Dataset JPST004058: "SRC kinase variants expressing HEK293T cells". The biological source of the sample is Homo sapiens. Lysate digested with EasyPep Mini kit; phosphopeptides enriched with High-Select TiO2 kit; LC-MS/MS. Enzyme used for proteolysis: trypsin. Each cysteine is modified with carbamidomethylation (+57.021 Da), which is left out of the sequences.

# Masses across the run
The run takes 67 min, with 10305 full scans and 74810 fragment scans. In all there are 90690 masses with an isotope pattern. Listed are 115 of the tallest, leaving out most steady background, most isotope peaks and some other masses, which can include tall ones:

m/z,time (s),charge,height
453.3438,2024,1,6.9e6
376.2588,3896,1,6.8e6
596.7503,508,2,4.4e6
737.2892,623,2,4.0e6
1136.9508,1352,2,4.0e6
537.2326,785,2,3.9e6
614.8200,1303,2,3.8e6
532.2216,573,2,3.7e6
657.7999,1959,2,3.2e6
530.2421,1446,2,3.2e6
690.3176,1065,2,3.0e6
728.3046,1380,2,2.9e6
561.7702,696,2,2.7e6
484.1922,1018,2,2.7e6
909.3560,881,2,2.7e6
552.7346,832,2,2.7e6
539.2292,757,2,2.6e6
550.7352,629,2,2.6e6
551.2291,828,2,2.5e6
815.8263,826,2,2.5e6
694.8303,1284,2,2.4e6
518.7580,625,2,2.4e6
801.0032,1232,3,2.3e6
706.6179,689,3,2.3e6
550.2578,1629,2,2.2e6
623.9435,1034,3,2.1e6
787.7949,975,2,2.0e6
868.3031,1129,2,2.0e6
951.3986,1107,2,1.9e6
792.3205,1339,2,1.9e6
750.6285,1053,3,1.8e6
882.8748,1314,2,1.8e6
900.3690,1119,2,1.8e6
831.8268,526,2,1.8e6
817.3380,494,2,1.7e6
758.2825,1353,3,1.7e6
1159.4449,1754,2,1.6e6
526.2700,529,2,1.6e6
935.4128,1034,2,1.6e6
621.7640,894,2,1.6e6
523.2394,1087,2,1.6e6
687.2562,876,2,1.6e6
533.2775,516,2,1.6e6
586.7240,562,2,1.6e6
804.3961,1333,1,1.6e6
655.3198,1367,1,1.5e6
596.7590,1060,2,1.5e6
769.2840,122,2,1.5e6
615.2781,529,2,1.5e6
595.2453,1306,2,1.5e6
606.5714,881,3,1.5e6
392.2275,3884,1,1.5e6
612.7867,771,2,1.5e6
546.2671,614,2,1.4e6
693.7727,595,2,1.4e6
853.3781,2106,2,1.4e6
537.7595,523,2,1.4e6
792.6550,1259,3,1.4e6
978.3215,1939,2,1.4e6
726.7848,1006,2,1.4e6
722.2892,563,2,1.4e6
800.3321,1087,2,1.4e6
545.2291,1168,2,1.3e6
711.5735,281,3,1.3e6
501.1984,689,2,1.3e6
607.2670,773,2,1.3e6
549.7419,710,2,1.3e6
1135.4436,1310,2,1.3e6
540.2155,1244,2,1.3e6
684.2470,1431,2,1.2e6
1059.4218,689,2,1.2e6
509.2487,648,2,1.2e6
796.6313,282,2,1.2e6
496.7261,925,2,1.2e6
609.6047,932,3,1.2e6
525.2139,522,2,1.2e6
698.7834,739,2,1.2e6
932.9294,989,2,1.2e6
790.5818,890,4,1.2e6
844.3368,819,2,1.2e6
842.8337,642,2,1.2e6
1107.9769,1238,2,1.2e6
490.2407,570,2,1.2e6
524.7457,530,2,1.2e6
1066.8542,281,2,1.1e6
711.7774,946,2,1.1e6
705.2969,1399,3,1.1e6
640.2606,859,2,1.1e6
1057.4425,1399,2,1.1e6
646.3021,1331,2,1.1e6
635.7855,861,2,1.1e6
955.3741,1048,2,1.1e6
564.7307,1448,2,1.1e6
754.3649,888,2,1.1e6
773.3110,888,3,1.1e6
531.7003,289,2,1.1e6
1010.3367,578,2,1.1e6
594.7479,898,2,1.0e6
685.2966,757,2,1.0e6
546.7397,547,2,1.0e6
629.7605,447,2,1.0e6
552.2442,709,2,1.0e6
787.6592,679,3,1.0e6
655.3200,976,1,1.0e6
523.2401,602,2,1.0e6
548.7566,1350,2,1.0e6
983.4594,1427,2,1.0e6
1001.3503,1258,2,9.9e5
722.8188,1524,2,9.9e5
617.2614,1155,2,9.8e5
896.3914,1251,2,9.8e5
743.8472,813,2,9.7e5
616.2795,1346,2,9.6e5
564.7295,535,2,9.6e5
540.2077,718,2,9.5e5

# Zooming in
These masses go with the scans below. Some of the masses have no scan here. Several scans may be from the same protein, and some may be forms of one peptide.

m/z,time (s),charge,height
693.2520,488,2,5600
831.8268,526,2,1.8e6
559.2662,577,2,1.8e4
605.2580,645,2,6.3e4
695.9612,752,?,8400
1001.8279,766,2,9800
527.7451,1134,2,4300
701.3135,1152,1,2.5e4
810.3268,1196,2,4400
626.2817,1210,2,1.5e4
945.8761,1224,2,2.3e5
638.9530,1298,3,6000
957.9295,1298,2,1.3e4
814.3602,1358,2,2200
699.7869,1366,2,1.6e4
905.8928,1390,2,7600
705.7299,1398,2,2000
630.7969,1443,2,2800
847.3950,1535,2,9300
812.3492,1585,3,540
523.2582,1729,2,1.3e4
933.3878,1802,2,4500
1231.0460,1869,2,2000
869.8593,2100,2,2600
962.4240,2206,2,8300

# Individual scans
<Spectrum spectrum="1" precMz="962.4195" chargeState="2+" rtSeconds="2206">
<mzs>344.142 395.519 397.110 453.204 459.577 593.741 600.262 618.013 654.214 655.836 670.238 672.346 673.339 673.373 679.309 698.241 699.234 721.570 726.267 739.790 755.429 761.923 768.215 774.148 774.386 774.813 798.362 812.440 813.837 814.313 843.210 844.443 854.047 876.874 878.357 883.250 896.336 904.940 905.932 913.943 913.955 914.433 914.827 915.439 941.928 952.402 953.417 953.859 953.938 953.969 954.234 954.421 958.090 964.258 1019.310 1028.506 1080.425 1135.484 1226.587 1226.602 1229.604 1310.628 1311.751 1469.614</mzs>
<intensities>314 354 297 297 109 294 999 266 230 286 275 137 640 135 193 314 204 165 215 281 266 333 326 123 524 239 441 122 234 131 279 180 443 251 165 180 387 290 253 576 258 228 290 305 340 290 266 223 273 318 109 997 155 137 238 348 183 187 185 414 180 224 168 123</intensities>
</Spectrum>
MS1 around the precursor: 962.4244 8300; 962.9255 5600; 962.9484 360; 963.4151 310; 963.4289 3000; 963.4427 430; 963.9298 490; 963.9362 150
Assigned peaks: 600.262 is b6-98, 672.346 is y6, 698.241 is b6, 798.362 is b8-98, 896.336 is b8, 914.433 is y9-17, 953.417 is p-18(2+), 1028.506 is y10, 1080.425 is b10, 1226.602 is y12, 1310.628 is y13-17
Putative peptide: T(ph)AESQTPTPSATSFFSGK (outside chance, 30%); alternatively TAES(ph)QTPTPSATSFFSGK (outside chance, 15%); alternatively TAESQT(ph)PTPSATSFFSGK (outside chance, 15%); alternatively none of these (uncertain, 40%)
Localization is not certain.
From: Double-stranded RNA-specific adenosine deaminase (ADAR, P55265), if the peptide is right

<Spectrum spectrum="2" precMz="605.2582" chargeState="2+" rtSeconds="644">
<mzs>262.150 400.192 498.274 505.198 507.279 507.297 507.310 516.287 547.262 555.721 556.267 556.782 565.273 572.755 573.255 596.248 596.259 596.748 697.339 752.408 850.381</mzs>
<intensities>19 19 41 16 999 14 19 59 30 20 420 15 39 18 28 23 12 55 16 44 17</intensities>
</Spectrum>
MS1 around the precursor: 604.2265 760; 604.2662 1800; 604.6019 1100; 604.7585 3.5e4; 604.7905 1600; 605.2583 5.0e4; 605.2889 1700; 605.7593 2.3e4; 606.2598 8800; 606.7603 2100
Assigned peaks: 262.150 is y2, 505.198 is y8(2+), 555.721 is y9(2+), 556.267 is p-98(2+), 596.248 is p-18(2+), 596.748 is p-17(2+), 850.381 is b8-98
Putative peptide: VTVS(ph)RASS(ph)SR (outside chance, 35%); alternatively VTVSRAS(ph)S(ph)SR (outside chance, 25%); alternatively VTVS(ph)RAS(ph)SSR (outside chance, 20%); alternatively none of these (outside chance, 20%)
Localization is not certain.
From: Lamin-B1 (LMNB1, P20700), if the peptide is right

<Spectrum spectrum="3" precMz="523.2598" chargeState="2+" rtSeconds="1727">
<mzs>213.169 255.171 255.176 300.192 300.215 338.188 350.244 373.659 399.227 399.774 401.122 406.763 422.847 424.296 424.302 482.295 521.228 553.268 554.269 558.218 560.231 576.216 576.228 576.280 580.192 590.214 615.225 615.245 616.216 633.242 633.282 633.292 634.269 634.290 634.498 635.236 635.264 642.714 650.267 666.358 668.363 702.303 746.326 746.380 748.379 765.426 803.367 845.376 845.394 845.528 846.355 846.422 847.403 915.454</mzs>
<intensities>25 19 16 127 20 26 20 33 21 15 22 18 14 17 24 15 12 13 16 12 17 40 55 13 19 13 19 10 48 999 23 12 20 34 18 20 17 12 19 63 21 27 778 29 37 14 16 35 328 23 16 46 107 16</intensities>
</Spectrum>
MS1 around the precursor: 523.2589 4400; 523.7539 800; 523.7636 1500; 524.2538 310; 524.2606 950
Assigned peaks: 300.192 is b3, 401.122 is y2-17, 576.216 is y4, 615.225 is y5-18, 616.216 is y5-17, 633.242 is y5, 746.326 is y6, 845.394 is y7
Putative peptide: SLVLGGTY(ph)R (secure, 99%)
From: F-box/LRR-repeat protein 12 (FBXL12, Q9NXK8)

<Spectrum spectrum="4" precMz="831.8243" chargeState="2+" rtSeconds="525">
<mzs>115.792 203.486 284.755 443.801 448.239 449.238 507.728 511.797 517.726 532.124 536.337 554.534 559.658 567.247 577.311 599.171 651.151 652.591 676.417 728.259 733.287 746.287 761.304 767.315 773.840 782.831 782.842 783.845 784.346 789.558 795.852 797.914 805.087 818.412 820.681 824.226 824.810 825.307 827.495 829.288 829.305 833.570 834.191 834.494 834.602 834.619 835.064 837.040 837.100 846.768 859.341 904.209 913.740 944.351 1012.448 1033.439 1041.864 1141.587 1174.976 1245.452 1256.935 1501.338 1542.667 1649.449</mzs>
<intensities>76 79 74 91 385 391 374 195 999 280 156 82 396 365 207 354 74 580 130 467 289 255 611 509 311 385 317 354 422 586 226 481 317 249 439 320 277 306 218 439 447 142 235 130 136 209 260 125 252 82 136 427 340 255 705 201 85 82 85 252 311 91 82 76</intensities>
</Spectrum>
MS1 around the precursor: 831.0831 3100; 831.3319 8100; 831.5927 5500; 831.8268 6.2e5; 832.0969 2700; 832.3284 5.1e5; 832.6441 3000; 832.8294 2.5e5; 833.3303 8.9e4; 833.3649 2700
Assigned peaks: no assignments
Putative peptide: unassigned

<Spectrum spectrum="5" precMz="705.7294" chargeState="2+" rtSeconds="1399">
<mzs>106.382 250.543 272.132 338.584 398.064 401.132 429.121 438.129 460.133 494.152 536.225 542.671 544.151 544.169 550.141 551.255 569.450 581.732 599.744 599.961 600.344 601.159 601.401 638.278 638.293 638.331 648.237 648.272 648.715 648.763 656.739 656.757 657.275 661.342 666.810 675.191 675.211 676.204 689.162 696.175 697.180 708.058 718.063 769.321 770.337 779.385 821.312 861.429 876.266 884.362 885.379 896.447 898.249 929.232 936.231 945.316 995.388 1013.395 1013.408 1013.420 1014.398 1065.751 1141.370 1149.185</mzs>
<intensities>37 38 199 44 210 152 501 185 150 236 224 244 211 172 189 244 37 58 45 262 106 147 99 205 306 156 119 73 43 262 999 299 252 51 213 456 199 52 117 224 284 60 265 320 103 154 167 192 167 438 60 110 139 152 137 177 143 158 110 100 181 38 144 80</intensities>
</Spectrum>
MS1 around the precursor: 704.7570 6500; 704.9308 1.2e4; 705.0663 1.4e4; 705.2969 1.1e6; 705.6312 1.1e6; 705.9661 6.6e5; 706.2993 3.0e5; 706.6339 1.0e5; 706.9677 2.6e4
Assigned peaks: 272.132 is y2-18, 398.064 is b3, 429.121 is b4-98, 544.151 is b5-98, 551.255 is y4, 638.293 is y5, 656.739 is p-98(2+), 675.191 is b6-98, 769.321 is y6, 876.266 is b8-98, 884.362 is y7, 995.388 is y8-18, 1013.395 is y8, 1014.398 is y8 iso1
Putative peptide: DS(ph)DEDMSNFDR (secure, 99%)
From: Prostaglandin E synthase 3 (PTGES3, Q15185)

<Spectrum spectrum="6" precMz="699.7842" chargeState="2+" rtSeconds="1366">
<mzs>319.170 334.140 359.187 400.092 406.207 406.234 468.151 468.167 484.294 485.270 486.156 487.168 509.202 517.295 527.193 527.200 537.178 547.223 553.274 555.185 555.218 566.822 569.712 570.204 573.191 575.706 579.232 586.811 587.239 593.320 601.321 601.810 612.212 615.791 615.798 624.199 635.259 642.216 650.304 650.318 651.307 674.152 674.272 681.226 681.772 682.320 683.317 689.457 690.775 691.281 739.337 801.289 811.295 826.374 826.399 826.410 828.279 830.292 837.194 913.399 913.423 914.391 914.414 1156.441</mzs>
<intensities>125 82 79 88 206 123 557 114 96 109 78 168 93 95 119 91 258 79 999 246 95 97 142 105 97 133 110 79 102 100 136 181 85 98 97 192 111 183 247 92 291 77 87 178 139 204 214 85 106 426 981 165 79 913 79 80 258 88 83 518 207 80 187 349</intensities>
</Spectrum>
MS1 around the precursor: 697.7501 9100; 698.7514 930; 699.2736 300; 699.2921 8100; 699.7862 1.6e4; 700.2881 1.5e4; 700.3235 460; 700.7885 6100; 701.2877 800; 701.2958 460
Assigned peaks: 319.170 is y3, 334.140 is internal GEF, 406.207 is y4, 468.151 is b3-18, 486.156 is b3, 553.274 is y5, 555.185 is b4-18, 569.712 is y10-18(2+), 570.204 is y10-17(2+), 573.191 is b4, 635.259 is y11(2+), 642.216 is b5-18, 682.320 is y6, 690.775 is p-18(2+), 691.281 is p-17(2+), 739.337 is y7, 826.374 is y8, 828.279 is b7-18, 913.399 is y9, 1156.441 is y10
Putative peptide: ELY(ph)SSGEFSSGR (secure, 99%)
From: Integrator complex subunit 4 (INTS4, Q96HW7)

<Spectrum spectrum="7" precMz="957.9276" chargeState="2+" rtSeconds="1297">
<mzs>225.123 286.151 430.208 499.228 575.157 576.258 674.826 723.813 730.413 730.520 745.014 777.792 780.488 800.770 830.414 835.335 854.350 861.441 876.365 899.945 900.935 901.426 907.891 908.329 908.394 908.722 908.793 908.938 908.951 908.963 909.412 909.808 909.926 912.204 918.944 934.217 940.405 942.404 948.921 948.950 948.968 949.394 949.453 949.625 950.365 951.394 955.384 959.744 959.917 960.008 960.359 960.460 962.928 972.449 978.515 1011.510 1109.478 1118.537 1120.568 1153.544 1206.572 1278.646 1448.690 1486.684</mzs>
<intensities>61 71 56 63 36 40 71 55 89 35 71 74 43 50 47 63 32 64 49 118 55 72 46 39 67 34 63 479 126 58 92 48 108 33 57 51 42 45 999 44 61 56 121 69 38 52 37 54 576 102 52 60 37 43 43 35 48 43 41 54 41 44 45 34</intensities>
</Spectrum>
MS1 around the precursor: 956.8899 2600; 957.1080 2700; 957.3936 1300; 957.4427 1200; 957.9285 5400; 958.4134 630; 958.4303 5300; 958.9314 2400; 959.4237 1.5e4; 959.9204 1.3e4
Assigned peaks: 286.151 is b2, 430.208 is b4, 499.228 is b5-98, 730.413 is y7, 835.335 is b16(2+), 854.350 is b8, 876.365 is b17-17(2+), 908.938 is p-98(2+), 948.921 is p-18(2+), 949.394 is p-17(2+), 955.384 is b9, 960.460 is y9, 972.449 is b10-98, 1118.537 is y11
Putative peptide: ERGSS(ph)LSGTDDGAQEVVK (favoured, 70%); alternatively ERGSSLS(ph)GTDDGAQEVVK (outside chance, 25%)
Localization is not certain.
From: Brefeldin A-inhibited guanine nucleotide-exchange protein 2 (ARFGEF2, Q9Y6D5)

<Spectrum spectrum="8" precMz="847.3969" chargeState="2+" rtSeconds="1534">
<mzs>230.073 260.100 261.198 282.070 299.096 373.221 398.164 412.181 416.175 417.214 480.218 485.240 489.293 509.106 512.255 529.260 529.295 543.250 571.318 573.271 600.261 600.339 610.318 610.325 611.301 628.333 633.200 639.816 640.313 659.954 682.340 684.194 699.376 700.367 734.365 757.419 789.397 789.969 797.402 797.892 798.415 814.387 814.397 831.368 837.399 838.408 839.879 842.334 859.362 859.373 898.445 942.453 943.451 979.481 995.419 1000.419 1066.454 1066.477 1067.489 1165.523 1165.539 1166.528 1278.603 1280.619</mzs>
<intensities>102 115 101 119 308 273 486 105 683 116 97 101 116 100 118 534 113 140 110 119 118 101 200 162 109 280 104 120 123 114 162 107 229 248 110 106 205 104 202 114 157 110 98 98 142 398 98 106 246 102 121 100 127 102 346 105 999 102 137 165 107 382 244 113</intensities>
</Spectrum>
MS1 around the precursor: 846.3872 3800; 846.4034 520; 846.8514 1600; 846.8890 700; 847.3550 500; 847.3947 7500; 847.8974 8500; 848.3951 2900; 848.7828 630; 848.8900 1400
Assigned peaks: 230.073 is b2, 299.096 is b3-18, 373.221 is y3, 398.164 is b4-18, 416.175 is b4, 529.260 is b5, 571.318 is y5, 600.339 is a6, 610.318 is b6-18, 611.301 is b6-17, 628.333 is b6, 639.816 is y11(2+), 640.313 is y11(2+) iso1, 682.340 is b7-17, 699.376 is b7, 798.415 is p-98(2+), 814.397 is b8, 942.453 is b9, 995.419 is y8, 1066.454 is y9, 1165.523 is y10, 1278.603 is y11
Putative peptide: NDSVIVADQT(ph)PTPTR (probable, 95%)
From: Cyclic AMP-dependent transcription factor ATF-2 (ATF2, P15336)

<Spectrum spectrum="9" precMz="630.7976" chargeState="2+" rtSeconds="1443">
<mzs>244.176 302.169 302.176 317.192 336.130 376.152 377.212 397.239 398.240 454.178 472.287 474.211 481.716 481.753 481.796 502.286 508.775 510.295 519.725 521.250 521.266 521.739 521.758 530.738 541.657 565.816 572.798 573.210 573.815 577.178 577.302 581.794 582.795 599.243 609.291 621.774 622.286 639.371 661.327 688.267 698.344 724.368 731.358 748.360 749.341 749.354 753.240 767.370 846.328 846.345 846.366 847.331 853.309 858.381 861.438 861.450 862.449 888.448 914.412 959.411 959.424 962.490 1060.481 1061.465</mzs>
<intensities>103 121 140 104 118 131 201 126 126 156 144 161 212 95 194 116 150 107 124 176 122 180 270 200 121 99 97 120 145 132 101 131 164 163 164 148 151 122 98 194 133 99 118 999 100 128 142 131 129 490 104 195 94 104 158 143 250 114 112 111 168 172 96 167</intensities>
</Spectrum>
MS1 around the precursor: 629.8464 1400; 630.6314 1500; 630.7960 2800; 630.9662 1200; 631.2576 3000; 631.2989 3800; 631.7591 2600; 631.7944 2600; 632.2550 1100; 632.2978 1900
Assigned peaks: 302.169 is b3, 377.212 is y3, 397.239 is b4-18, 481.753 is y10-98(2+), 502.286 is b5, 521.266 is y5, 521.739 is y10-18(2+), 530.738 is y10(2+), 622.286 is p-17(2+), 661.327 is y7-98, 688.267 is y6, 748.360 is y8-98, 846.328 is y8, 861.438 is y9-98, 959.424 is y9, 962.490 is y10-98, 1060.481 is y10
Putative peptide: SLTISAS(ph)GSTTR (probable, 95%)
From: DmX-like protein 1 (DMXL1, Q9Y485)

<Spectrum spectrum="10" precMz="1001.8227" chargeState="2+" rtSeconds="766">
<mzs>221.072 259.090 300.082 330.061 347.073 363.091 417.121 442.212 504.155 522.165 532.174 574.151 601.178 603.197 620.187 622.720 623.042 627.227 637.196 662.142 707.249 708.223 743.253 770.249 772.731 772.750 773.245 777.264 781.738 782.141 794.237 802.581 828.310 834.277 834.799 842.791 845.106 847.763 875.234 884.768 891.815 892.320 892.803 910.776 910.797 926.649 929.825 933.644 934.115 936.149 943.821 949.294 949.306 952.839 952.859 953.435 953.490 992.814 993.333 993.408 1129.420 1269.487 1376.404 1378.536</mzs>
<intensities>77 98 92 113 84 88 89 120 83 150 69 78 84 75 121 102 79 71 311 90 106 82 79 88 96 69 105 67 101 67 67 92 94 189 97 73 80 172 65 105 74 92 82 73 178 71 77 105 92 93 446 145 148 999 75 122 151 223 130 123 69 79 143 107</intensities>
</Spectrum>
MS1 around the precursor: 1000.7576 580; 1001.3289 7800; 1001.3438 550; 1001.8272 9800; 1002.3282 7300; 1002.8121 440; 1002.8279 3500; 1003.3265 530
Assigned peaks: no assignments
Putative peptide: no peptide assigned

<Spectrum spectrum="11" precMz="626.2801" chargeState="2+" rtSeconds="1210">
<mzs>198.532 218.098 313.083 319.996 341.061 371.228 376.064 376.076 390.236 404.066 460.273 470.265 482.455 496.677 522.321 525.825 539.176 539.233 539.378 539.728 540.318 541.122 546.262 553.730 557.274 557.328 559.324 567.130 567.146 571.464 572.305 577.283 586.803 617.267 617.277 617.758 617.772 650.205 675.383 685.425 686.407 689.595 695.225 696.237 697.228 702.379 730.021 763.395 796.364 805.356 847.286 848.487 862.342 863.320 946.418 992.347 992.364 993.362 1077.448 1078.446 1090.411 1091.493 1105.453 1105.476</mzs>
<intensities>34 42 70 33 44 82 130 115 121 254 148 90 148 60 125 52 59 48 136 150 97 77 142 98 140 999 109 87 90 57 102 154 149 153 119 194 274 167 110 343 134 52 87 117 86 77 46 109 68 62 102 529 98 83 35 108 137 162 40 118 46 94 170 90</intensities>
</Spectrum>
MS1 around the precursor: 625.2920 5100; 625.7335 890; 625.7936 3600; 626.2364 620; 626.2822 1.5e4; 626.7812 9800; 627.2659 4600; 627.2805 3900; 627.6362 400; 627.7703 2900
Assigned peaks: 371.228 is y3-18, 376.076 is a2, 404.066 is b2, 460.273 is y4, 496.677 is b7(2+), 546.262 is y8(2+), 557.328 is y5, 567.130 is b3, 577.283 is p-98(2+), 617.277 is p-18(2+), 617.758 is p-17(2+), 685.425 is y6, 695.225 is b4, 848.487 is y7, 863.320 is b6, 992.364 is b7, 993.362 is b7 iso1, 1077.448 is a8, 1105.453 is b8
Putative peptide: CY(ph)YKPAEIK (secure, 99%)
From: Phosphorylase b kinase regulatory subunit beta (PHKB, Q93100)

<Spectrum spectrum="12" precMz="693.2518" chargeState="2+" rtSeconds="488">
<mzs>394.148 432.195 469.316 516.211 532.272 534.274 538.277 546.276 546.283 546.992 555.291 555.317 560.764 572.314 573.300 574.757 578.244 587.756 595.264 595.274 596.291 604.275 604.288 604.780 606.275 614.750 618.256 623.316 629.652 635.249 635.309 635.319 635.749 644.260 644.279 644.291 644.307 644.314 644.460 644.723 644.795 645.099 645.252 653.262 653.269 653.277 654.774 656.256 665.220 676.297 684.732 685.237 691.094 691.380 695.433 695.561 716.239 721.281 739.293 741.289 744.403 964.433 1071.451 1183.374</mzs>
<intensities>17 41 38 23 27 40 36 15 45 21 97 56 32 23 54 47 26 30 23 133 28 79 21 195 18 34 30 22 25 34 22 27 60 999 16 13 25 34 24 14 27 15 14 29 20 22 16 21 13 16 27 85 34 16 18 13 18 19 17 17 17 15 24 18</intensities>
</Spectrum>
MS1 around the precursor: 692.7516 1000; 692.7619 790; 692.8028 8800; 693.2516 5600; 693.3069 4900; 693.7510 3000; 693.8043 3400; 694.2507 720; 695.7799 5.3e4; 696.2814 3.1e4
Assigned peaks: 560.764 is y8-98(2+), 644.260 is p-98(2+), 684.732 is p-17(2+), 716.239 is b5-18, 721.281 is y5-18, 739.293 is y5, 964.433 is y7-98
Putative peptide: S(ph)RS(ph)RSPHY(ph)R (uncertain, 40%); alternatively S(ph)RS(ph)RS(ph)PHYR (outside chance, 35%); alternatively S(ph)RSRS(ph)PHY(ph)R (outside chance, 10%); alternatively none of these (outside chance, 15%)
Localization is not certain.
From: CLK4-associating serine/arginine rich protein (CLASRP, Q8N2M8)

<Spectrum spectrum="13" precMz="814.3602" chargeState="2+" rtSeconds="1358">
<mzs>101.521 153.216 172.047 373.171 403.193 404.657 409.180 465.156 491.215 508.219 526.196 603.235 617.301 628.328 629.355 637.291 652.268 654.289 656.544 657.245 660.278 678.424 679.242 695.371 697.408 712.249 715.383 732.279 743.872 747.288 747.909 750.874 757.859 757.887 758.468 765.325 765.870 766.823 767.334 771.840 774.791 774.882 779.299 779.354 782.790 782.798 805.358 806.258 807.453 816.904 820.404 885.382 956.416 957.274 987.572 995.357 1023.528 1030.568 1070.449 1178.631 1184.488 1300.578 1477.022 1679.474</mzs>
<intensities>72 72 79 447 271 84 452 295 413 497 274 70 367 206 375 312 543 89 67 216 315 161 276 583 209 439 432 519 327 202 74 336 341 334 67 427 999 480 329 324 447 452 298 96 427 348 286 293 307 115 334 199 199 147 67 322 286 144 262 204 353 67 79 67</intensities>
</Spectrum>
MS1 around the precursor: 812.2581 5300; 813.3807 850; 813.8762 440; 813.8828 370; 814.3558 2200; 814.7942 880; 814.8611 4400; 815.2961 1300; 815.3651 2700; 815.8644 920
Assigned peaks: 373.171 is b4, 654.289 is b7-18, 805.358 is p-18(2+), 956.416 is y8, 995.357 is b9-17, 1070.449 is y9, 1184.488 is y10
Putative peptide: DGSLANNPY(ph)PGDVTK (probable, 85%); alternatively none of these (outside chance, 15%)
From: Ubiquitin-associated protein 2 (UBAP2, Q5T6F2)

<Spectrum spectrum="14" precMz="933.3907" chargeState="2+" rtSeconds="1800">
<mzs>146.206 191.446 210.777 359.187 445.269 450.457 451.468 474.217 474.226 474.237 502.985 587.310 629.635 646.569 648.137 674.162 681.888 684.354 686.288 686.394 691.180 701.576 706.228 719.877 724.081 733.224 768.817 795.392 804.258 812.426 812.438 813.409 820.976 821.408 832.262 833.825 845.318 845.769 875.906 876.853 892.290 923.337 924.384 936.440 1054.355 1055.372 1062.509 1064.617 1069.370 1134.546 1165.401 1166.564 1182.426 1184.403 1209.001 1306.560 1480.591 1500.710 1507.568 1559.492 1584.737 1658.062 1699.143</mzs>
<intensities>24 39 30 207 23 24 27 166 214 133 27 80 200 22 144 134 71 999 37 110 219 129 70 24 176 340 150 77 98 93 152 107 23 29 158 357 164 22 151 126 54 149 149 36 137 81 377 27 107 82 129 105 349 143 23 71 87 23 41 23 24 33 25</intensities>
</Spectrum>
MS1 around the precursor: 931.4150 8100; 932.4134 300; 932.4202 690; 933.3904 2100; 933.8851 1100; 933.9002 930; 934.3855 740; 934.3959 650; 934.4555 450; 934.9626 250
Assigned peaks: 359.187 is y3, 474.217 is y4, 587.310 is y5, 684.354 is y6, 733.224 is b5, 795.392 is y7-17, 804.258 is b6, 812.426 is y7, 876.853 is y14(2+), 924.384 is p-18(2+), 1054.355 is b8, 1062.509 is y9, 1165.401 is b9-17, 1182.426 is b9, 1507.568 is b12
Putative peptide: ISCY(ph)EASYQPLDPDK (secure, 99%)
From: 6-phosphofructo-2-kinase/fructose-2,6-bisphosphatase 3 (PFKFB3, Q16875)

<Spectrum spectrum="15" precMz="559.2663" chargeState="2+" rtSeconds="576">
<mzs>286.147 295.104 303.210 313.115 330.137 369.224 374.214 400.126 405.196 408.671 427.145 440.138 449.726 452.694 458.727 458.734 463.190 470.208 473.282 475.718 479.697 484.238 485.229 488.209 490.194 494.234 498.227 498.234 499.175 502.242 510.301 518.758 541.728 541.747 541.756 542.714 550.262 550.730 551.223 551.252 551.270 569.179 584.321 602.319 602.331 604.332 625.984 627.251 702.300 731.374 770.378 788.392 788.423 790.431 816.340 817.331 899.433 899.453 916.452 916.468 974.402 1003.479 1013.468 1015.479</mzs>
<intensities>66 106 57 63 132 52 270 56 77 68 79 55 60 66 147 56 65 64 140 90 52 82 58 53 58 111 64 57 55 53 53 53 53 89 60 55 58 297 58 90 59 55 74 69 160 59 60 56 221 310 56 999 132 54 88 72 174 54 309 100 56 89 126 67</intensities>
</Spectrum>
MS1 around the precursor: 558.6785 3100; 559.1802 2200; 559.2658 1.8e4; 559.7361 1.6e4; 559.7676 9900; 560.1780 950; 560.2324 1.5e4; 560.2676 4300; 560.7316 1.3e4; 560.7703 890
Assigned peaks: 286.147 is y2-17, 313.115 is b3-17, 330.137 is b3, 374.214 is y3, 449.726 is y8-18(2+), 458.727 is y8(2+), 473.282 is y4, 499.175 is b5-17, 502.242 is y9(2+), 550.262 is p-18(2+), 584.321 is y5-18, 602.331 is y5, 731.374 is y6, 770.378 is y7-18, 788.392 is y7, 899.433 is y8-17, 916.452 is y8, 1003.479 is y9
Putative peptide: NSQGEEVAQR (secure, 99%)
From: Lamin-B1 (LMNB1, P20700)

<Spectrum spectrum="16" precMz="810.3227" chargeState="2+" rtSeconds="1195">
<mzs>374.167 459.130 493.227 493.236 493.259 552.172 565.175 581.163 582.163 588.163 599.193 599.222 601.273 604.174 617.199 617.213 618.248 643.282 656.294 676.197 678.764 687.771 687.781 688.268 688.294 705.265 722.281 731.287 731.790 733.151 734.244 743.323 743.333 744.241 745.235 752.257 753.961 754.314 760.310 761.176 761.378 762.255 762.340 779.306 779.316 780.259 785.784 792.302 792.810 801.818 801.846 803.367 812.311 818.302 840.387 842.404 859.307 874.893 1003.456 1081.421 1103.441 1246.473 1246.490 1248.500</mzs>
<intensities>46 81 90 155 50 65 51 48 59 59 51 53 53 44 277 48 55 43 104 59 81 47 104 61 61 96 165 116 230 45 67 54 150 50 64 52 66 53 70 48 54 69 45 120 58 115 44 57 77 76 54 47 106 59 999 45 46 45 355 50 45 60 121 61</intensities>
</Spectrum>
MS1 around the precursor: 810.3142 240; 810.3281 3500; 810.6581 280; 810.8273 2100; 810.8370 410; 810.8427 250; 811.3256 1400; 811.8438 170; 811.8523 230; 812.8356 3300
Assigned peaks: 374.167 is b4, 459.130 is internal SQY(ph), 493.227 is y9-18(2+), 493.236 is y5, 617.199 is b5, 656.294 is y6, 678.764 is y11-18(2+), 687.771 is y11(2+), 688.268 is y11(2+) iso1, 722.281 is y12-18(2+), 731.287 is y12(2+), 743.333 is y7, 762.255 is b6-18, 780.259 is b6, 840.387 is y8, 859.307 is b7-18, 1003.456 is y9, 1246.473 is y10
Putative peptide: GTSQY(ph)YPSYSGSSR (secure, 99%)
From: Isoform E47 of Transcription factor E2-alpha (TCF3, P15923-2) (or a close relative)

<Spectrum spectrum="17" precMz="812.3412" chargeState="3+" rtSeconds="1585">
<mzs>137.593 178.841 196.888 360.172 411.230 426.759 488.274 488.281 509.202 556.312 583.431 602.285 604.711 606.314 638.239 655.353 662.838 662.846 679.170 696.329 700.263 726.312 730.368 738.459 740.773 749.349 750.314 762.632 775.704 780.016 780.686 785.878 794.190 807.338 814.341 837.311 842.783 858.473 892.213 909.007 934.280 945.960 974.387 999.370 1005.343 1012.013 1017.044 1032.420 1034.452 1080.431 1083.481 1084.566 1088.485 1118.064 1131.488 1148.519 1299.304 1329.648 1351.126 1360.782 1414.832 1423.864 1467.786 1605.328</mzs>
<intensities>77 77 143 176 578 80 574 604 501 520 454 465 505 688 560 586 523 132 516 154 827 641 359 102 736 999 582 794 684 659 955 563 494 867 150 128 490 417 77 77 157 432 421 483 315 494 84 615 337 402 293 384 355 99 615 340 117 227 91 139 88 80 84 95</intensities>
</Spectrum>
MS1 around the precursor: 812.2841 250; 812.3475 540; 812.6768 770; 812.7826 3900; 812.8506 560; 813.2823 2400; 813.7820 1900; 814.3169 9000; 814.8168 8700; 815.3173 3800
Assigned peaks: 488.274 is b5, 638.239 is y5, 662.838 is b13-17(2+), 730.368 is b7, 785.878 is b15-98(2+), 858.473 is b8, 934.280 is y7, 974.387 is y16(2+), 1084.566 is b10
Putative peptide: SSSLLNQKPEGSICS(ph)EDDCTK (favoured, 70%); alternatively SSSLLNQKPEGS(ph)ICSEDDCTK (outside chance, 10%); alternatively SSSLLNQKPEGSICSEDDCT(ph)K (outside chance, 10%)
Localization is not certain.
From: Histone-lysine N-methyltransferase 2C (KMT2C, Q8NEZ4)

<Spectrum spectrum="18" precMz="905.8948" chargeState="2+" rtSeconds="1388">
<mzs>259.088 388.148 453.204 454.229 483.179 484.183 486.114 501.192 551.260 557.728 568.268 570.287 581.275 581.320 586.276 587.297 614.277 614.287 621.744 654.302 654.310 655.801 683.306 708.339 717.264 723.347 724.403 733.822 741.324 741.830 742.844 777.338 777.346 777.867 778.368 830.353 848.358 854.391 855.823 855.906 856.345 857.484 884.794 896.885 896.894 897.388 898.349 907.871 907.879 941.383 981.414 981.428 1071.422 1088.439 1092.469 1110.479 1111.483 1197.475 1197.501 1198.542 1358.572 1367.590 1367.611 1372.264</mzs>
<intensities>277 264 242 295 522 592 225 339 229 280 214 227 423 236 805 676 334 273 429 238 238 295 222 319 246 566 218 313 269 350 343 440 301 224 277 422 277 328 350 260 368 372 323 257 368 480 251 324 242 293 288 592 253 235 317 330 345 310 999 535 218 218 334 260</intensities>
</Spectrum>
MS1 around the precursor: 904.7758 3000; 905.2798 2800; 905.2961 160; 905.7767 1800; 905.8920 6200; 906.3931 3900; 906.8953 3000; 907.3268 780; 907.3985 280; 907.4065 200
Assigned peaks: 259.088 is b2, 453.204 is y3, 483.179 is b6-18, 501.192 is b6, 581.275 is y4, 614.277 is b7, 655.801 is y11(2+), 683.306 is b8-18, 723.347 is y6, 741.324 is y14(2+), 741.830 is y14(2+) iso1, 830.353 is b9, 896.885 is p-18(2+), 897.388 is p-17(2+), 941.383 is b10-18, 981.428 is y8, 1088.439 is b11, 1092.469 is y9-18, 1110.479 is y9, 1111.483 is y9 iso1, 1197.501 is y10, 1358.572 is b14, 1367.611 is y12
Putative peptide: EEAGGGISEEEAAQYDR (secure, 99%)
From: SUMO-activating enzyme subunit 1 (SAE1, Q9UBE0)

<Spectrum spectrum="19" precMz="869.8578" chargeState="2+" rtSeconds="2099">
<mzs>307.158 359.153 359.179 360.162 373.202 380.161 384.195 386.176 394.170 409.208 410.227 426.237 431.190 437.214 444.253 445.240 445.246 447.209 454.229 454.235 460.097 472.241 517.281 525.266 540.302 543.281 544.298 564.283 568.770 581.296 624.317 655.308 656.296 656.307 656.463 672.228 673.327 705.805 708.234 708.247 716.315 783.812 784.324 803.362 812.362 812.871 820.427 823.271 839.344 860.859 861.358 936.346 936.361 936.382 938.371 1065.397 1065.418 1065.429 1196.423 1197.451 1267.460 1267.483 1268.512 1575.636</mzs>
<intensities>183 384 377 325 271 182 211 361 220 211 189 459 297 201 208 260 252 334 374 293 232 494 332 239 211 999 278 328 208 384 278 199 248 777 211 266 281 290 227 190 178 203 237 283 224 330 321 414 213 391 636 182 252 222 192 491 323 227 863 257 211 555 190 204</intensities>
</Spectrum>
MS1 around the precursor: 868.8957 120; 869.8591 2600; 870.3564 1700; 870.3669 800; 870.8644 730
Assigned peaks: 359.153 is b4, 394.170 is y3, 447.209 is y4-18, 454.229 is b5-18, 472.241 is b5, 525.266 is b6-18, 543.281 is b6, 656.307 is b7-18, 708.247 is y5, 783.812 is y13(2+), 803.362 is b8, 823.271 is y6, 860.859 is p-18(2+), 861.358 is p-17(2+), 936.346 is y7, 1065.397 is y8, 1196.423 is y9, 1267.483 is y10
Putative peptide: ATEGIAMEIDY(ph)ASCK (secure, 99%)
From: Paired amphipathic helix protein Sin3a (SIN3A, Q96ST3)

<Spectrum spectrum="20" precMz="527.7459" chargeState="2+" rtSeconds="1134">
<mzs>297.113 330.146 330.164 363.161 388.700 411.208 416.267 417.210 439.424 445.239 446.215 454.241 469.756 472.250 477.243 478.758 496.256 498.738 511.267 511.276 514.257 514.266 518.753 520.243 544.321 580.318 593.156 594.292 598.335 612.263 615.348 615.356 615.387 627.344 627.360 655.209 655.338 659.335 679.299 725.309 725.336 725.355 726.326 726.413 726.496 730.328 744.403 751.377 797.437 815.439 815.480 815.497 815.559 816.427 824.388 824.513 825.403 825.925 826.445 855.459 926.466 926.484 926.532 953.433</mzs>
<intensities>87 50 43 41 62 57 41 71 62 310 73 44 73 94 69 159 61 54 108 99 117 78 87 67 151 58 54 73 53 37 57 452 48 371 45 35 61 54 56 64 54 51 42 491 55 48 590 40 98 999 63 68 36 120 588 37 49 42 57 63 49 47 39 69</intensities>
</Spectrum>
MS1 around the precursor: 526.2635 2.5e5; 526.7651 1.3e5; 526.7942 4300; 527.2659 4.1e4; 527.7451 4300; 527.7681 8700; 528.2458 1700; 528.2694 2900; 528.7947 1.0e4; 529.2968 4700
Assigned peaks: 330.164 is b3, 363.161 is y6(2+), 445.239 is y4, 478.758 is p-98(2+), 514.266 is y5-98, 627.344 is y6-98, 726.413 is y7-98, 824.388 is y7, 855.459 is y8-98, 953.433 is y8
Putative peptide: TEVLS(ph)PNSK (secure, 99%)
From: Histone-lysine N-methyltransferase 2C (KMT2C, Q8NEZ4)

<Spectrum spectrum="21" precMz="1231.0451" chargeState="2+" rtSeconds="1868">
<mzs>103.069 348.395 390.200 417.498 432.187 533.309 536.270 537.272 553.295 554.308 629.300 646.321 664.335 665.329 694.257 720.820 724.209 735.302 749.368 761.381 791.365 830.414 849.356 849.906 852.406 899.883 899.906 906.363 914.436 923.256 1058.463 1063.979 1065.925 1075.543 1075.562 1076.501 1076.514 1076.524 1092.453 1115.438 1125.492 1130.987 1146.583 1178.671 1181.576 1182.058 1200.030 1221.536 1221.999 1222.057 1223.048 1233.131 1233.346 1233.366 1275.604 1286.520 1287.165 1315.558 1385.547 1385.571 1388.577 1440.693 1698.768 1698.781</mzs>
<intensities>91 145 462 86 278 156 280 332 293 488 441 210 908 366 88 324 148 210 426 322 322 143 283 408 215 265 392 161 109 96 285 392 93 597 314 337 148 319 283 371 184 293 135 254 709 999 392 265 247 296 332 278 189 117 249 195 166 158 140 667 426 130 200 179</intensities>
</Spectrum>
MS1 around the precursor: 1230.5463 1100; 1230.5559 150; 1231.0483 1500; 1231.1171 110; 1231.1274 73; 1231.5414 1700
Assigned peaks: no assignments
Putative peptide: none found

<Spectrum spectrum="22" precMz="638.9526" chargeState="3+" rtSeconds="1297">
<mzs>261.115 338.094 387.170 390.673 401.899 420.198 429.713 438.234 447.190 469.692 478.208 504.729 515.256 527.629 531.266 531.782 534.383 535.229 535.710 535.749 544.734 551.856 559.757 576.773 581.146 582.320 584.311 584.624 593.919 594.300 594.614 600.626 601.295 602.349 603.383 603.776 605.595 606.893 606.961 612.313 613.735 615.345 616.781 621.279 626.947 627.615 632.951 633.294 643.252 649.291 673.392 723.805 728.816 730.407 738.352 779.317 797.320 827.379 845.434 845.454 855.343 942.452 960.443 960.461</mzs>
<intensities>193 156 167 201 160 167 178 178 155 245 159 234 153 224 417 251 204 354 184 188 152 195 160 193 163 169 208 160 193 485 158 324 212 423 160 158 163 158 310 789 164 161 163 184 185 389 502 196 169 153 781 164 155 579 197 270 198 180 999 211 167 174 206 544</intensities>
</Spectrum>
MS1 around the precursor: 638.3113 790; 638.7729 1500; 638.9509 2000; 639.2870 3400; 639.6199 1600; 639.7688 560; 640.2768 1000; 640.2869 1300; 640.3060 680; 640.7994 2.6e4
Assigned peaks: 535.710 is b10(2+), 602.349 is y5, 612.313 is b6-98, 632.951 is p-18(3+), 673.392 is y6, 730.407 is y7, 797.320 is b7, 845.434 is y8, 942.452 is y9-18, 960.461 is y9
Putative peptide: ERGSS(ph)LSGTDDGAQEVVK (uncertain, 50%); alternatively ERGS(ph)SLSGTDDGAQEVVK (outside chance, 30%); alternatively ERGSSLS(ph)GTDDGAQEVVK (outside chance, 10%)
Localization is not certain.
From: Brefeldin A-inhibited guanine nucleotide-exchange protein 2 (ARFGEF2, Q9Y6D5)

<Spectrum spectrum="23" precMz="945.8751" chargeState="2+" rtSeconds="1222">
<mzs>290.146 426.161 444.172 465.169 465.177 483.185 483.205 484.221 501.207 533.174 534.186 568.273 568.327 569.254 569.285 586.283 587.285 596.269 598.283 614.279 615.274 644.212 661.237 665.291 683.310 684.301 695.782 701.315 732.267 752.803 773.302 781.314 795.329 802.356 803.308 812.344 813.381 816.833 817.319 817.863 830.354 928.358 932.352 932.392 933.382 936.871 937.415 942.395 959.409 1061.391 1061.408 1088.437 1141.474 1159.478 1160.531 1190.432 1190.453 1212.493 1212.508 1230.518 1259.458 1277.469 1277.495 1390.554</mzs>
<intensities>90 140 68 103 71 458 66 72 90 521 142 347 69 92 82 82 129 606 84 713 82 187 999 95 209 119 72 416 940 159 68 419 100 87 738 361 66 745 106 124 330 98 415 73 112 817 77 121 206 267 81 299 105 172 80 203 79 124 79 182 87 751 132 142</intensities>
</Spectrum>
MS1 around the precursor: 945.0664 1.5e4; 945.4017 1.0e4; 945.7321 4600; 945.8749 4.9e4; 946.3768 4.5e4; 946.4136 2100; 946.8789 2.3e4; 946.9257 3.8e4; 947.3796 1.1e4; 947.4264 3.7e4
Relative to scan 18, the neutral mass is about 79.96 Da heavier. The peaks in common include scan 18's b7, b9 and b11. Moved by the same mass: scan 18's y3 to 533.174, y4 to 661.237, y6 to 803.308, y8 to 1061.391, y9 to 1190.432.
Assigned peaks: 290.146 is y2, 426.161 is b5-18, 444.172 is b5, 483.185 is b6-18, 533.174 is y3, 586.283 is a7, 596.269 is b7-18, 614.279 is b7, 644.212 is y4-17, 661.237 is y4, 683.310 is b8-18, 695.782 is y11(2+), 701.315 is b8, 732.267 is y5, 752.803 is y13(2+), 781.314 is y14(2+), 802.356 is a9, 803.308 is y6, 812.344 is b9-18, 816.833 is y15(2+), 830.354 is b9, 932.352 is y7, 936.871 is p-18(2+), 1061.391 is y8, 1088.437 is b11, 1141.474 is b12-18, 1159.478 is b12, 1190.432 is y9, 1212.508 is b13-18, 1230.518 is b13, 1259.458 is y10-18, 1277.469 is y10, 1390.554 is y11
Putative peptide: EEAGGGISEEEAAQY(ph)DR (secure, 99%)
From: SUMO-activating enzyme subunit 1 (SAE1, Q9UBE0)

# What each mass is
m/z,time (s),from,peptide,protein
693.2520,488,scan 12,S(ph)RS(ph)RSPHY(ph)R (site uncertain),CLASRP
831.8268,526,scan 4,unassigned,-
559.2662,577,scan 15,NSQGEEVAQR,LMNB1
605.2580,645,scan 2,VTVS(ph)RASS(ph)SR (only a guess),"LMNB1, if the peptide is right"
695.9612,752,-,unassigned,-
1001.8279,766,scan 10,unassigned,-
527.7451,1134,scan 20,TEVLS(ph)PNSK,KMT2C
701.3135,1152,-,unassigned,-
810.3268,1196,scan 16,GTSQY(ph)YPSYSGSSR,TCF3 (or a close relative)
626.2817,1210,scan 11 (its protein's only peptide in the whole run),CY(ph)YKPAEIK,PHKB (rests on one peptide)
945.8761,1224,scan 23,EEAGGGISEEEAAQY(ph)DR,SAE1
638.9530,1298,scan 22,ERGSS(ph)LSGTDDGAQEVVK (site uncertain),ARFGEF2
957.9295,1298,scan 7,ERGSS(ph)LSGTDDGAQEVVK (site uncertain),ARFGEF2
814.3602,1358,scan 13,DGSLANNPY(ph)PGDVTK,UBAP2
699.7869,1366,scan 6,ELY(ph)SSGEFSSGR,INTS4
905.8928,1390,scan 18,EEAGGGISEEEAAQYDR,SAE1
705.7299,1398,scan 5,DS(ph)DEDMSNFDR,PTGES3
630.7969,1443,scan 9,SLTISAS(ph)GSTTR,DMXL1
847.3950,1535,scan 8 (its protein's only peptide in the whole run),NDSVIVADQT(ph)PTPTR,ATF2 (rests on one peptide)
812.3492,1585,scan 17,SSSLLNQKPEGSICS(ph)EDDCTK (site uncertain),KMT2C
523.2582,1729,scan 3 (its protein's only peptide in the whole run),SLVLGGTY(ph)R,FBXL12 (rests on one peptide)
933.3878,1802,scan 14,ISCY(ph)EASYQPLDPDK,PFKFB3
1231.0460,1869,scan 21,unassigned,-
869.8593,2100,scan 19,ATEGIAMEIDY(ph)ASCK,SIN3A
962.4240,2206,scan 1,T(ph)AESQTPTPSATSFFSGK (only a guess),"ADAR, if the peptide is right"

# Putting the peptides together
- Scans 17 and 20: 2 peptides of Histone-lysine N-methyltransferase 2C (KMT2C, Q8NEZ4). These scans cover residues 2824-2832 and 3786-3806 of its 4911 residues.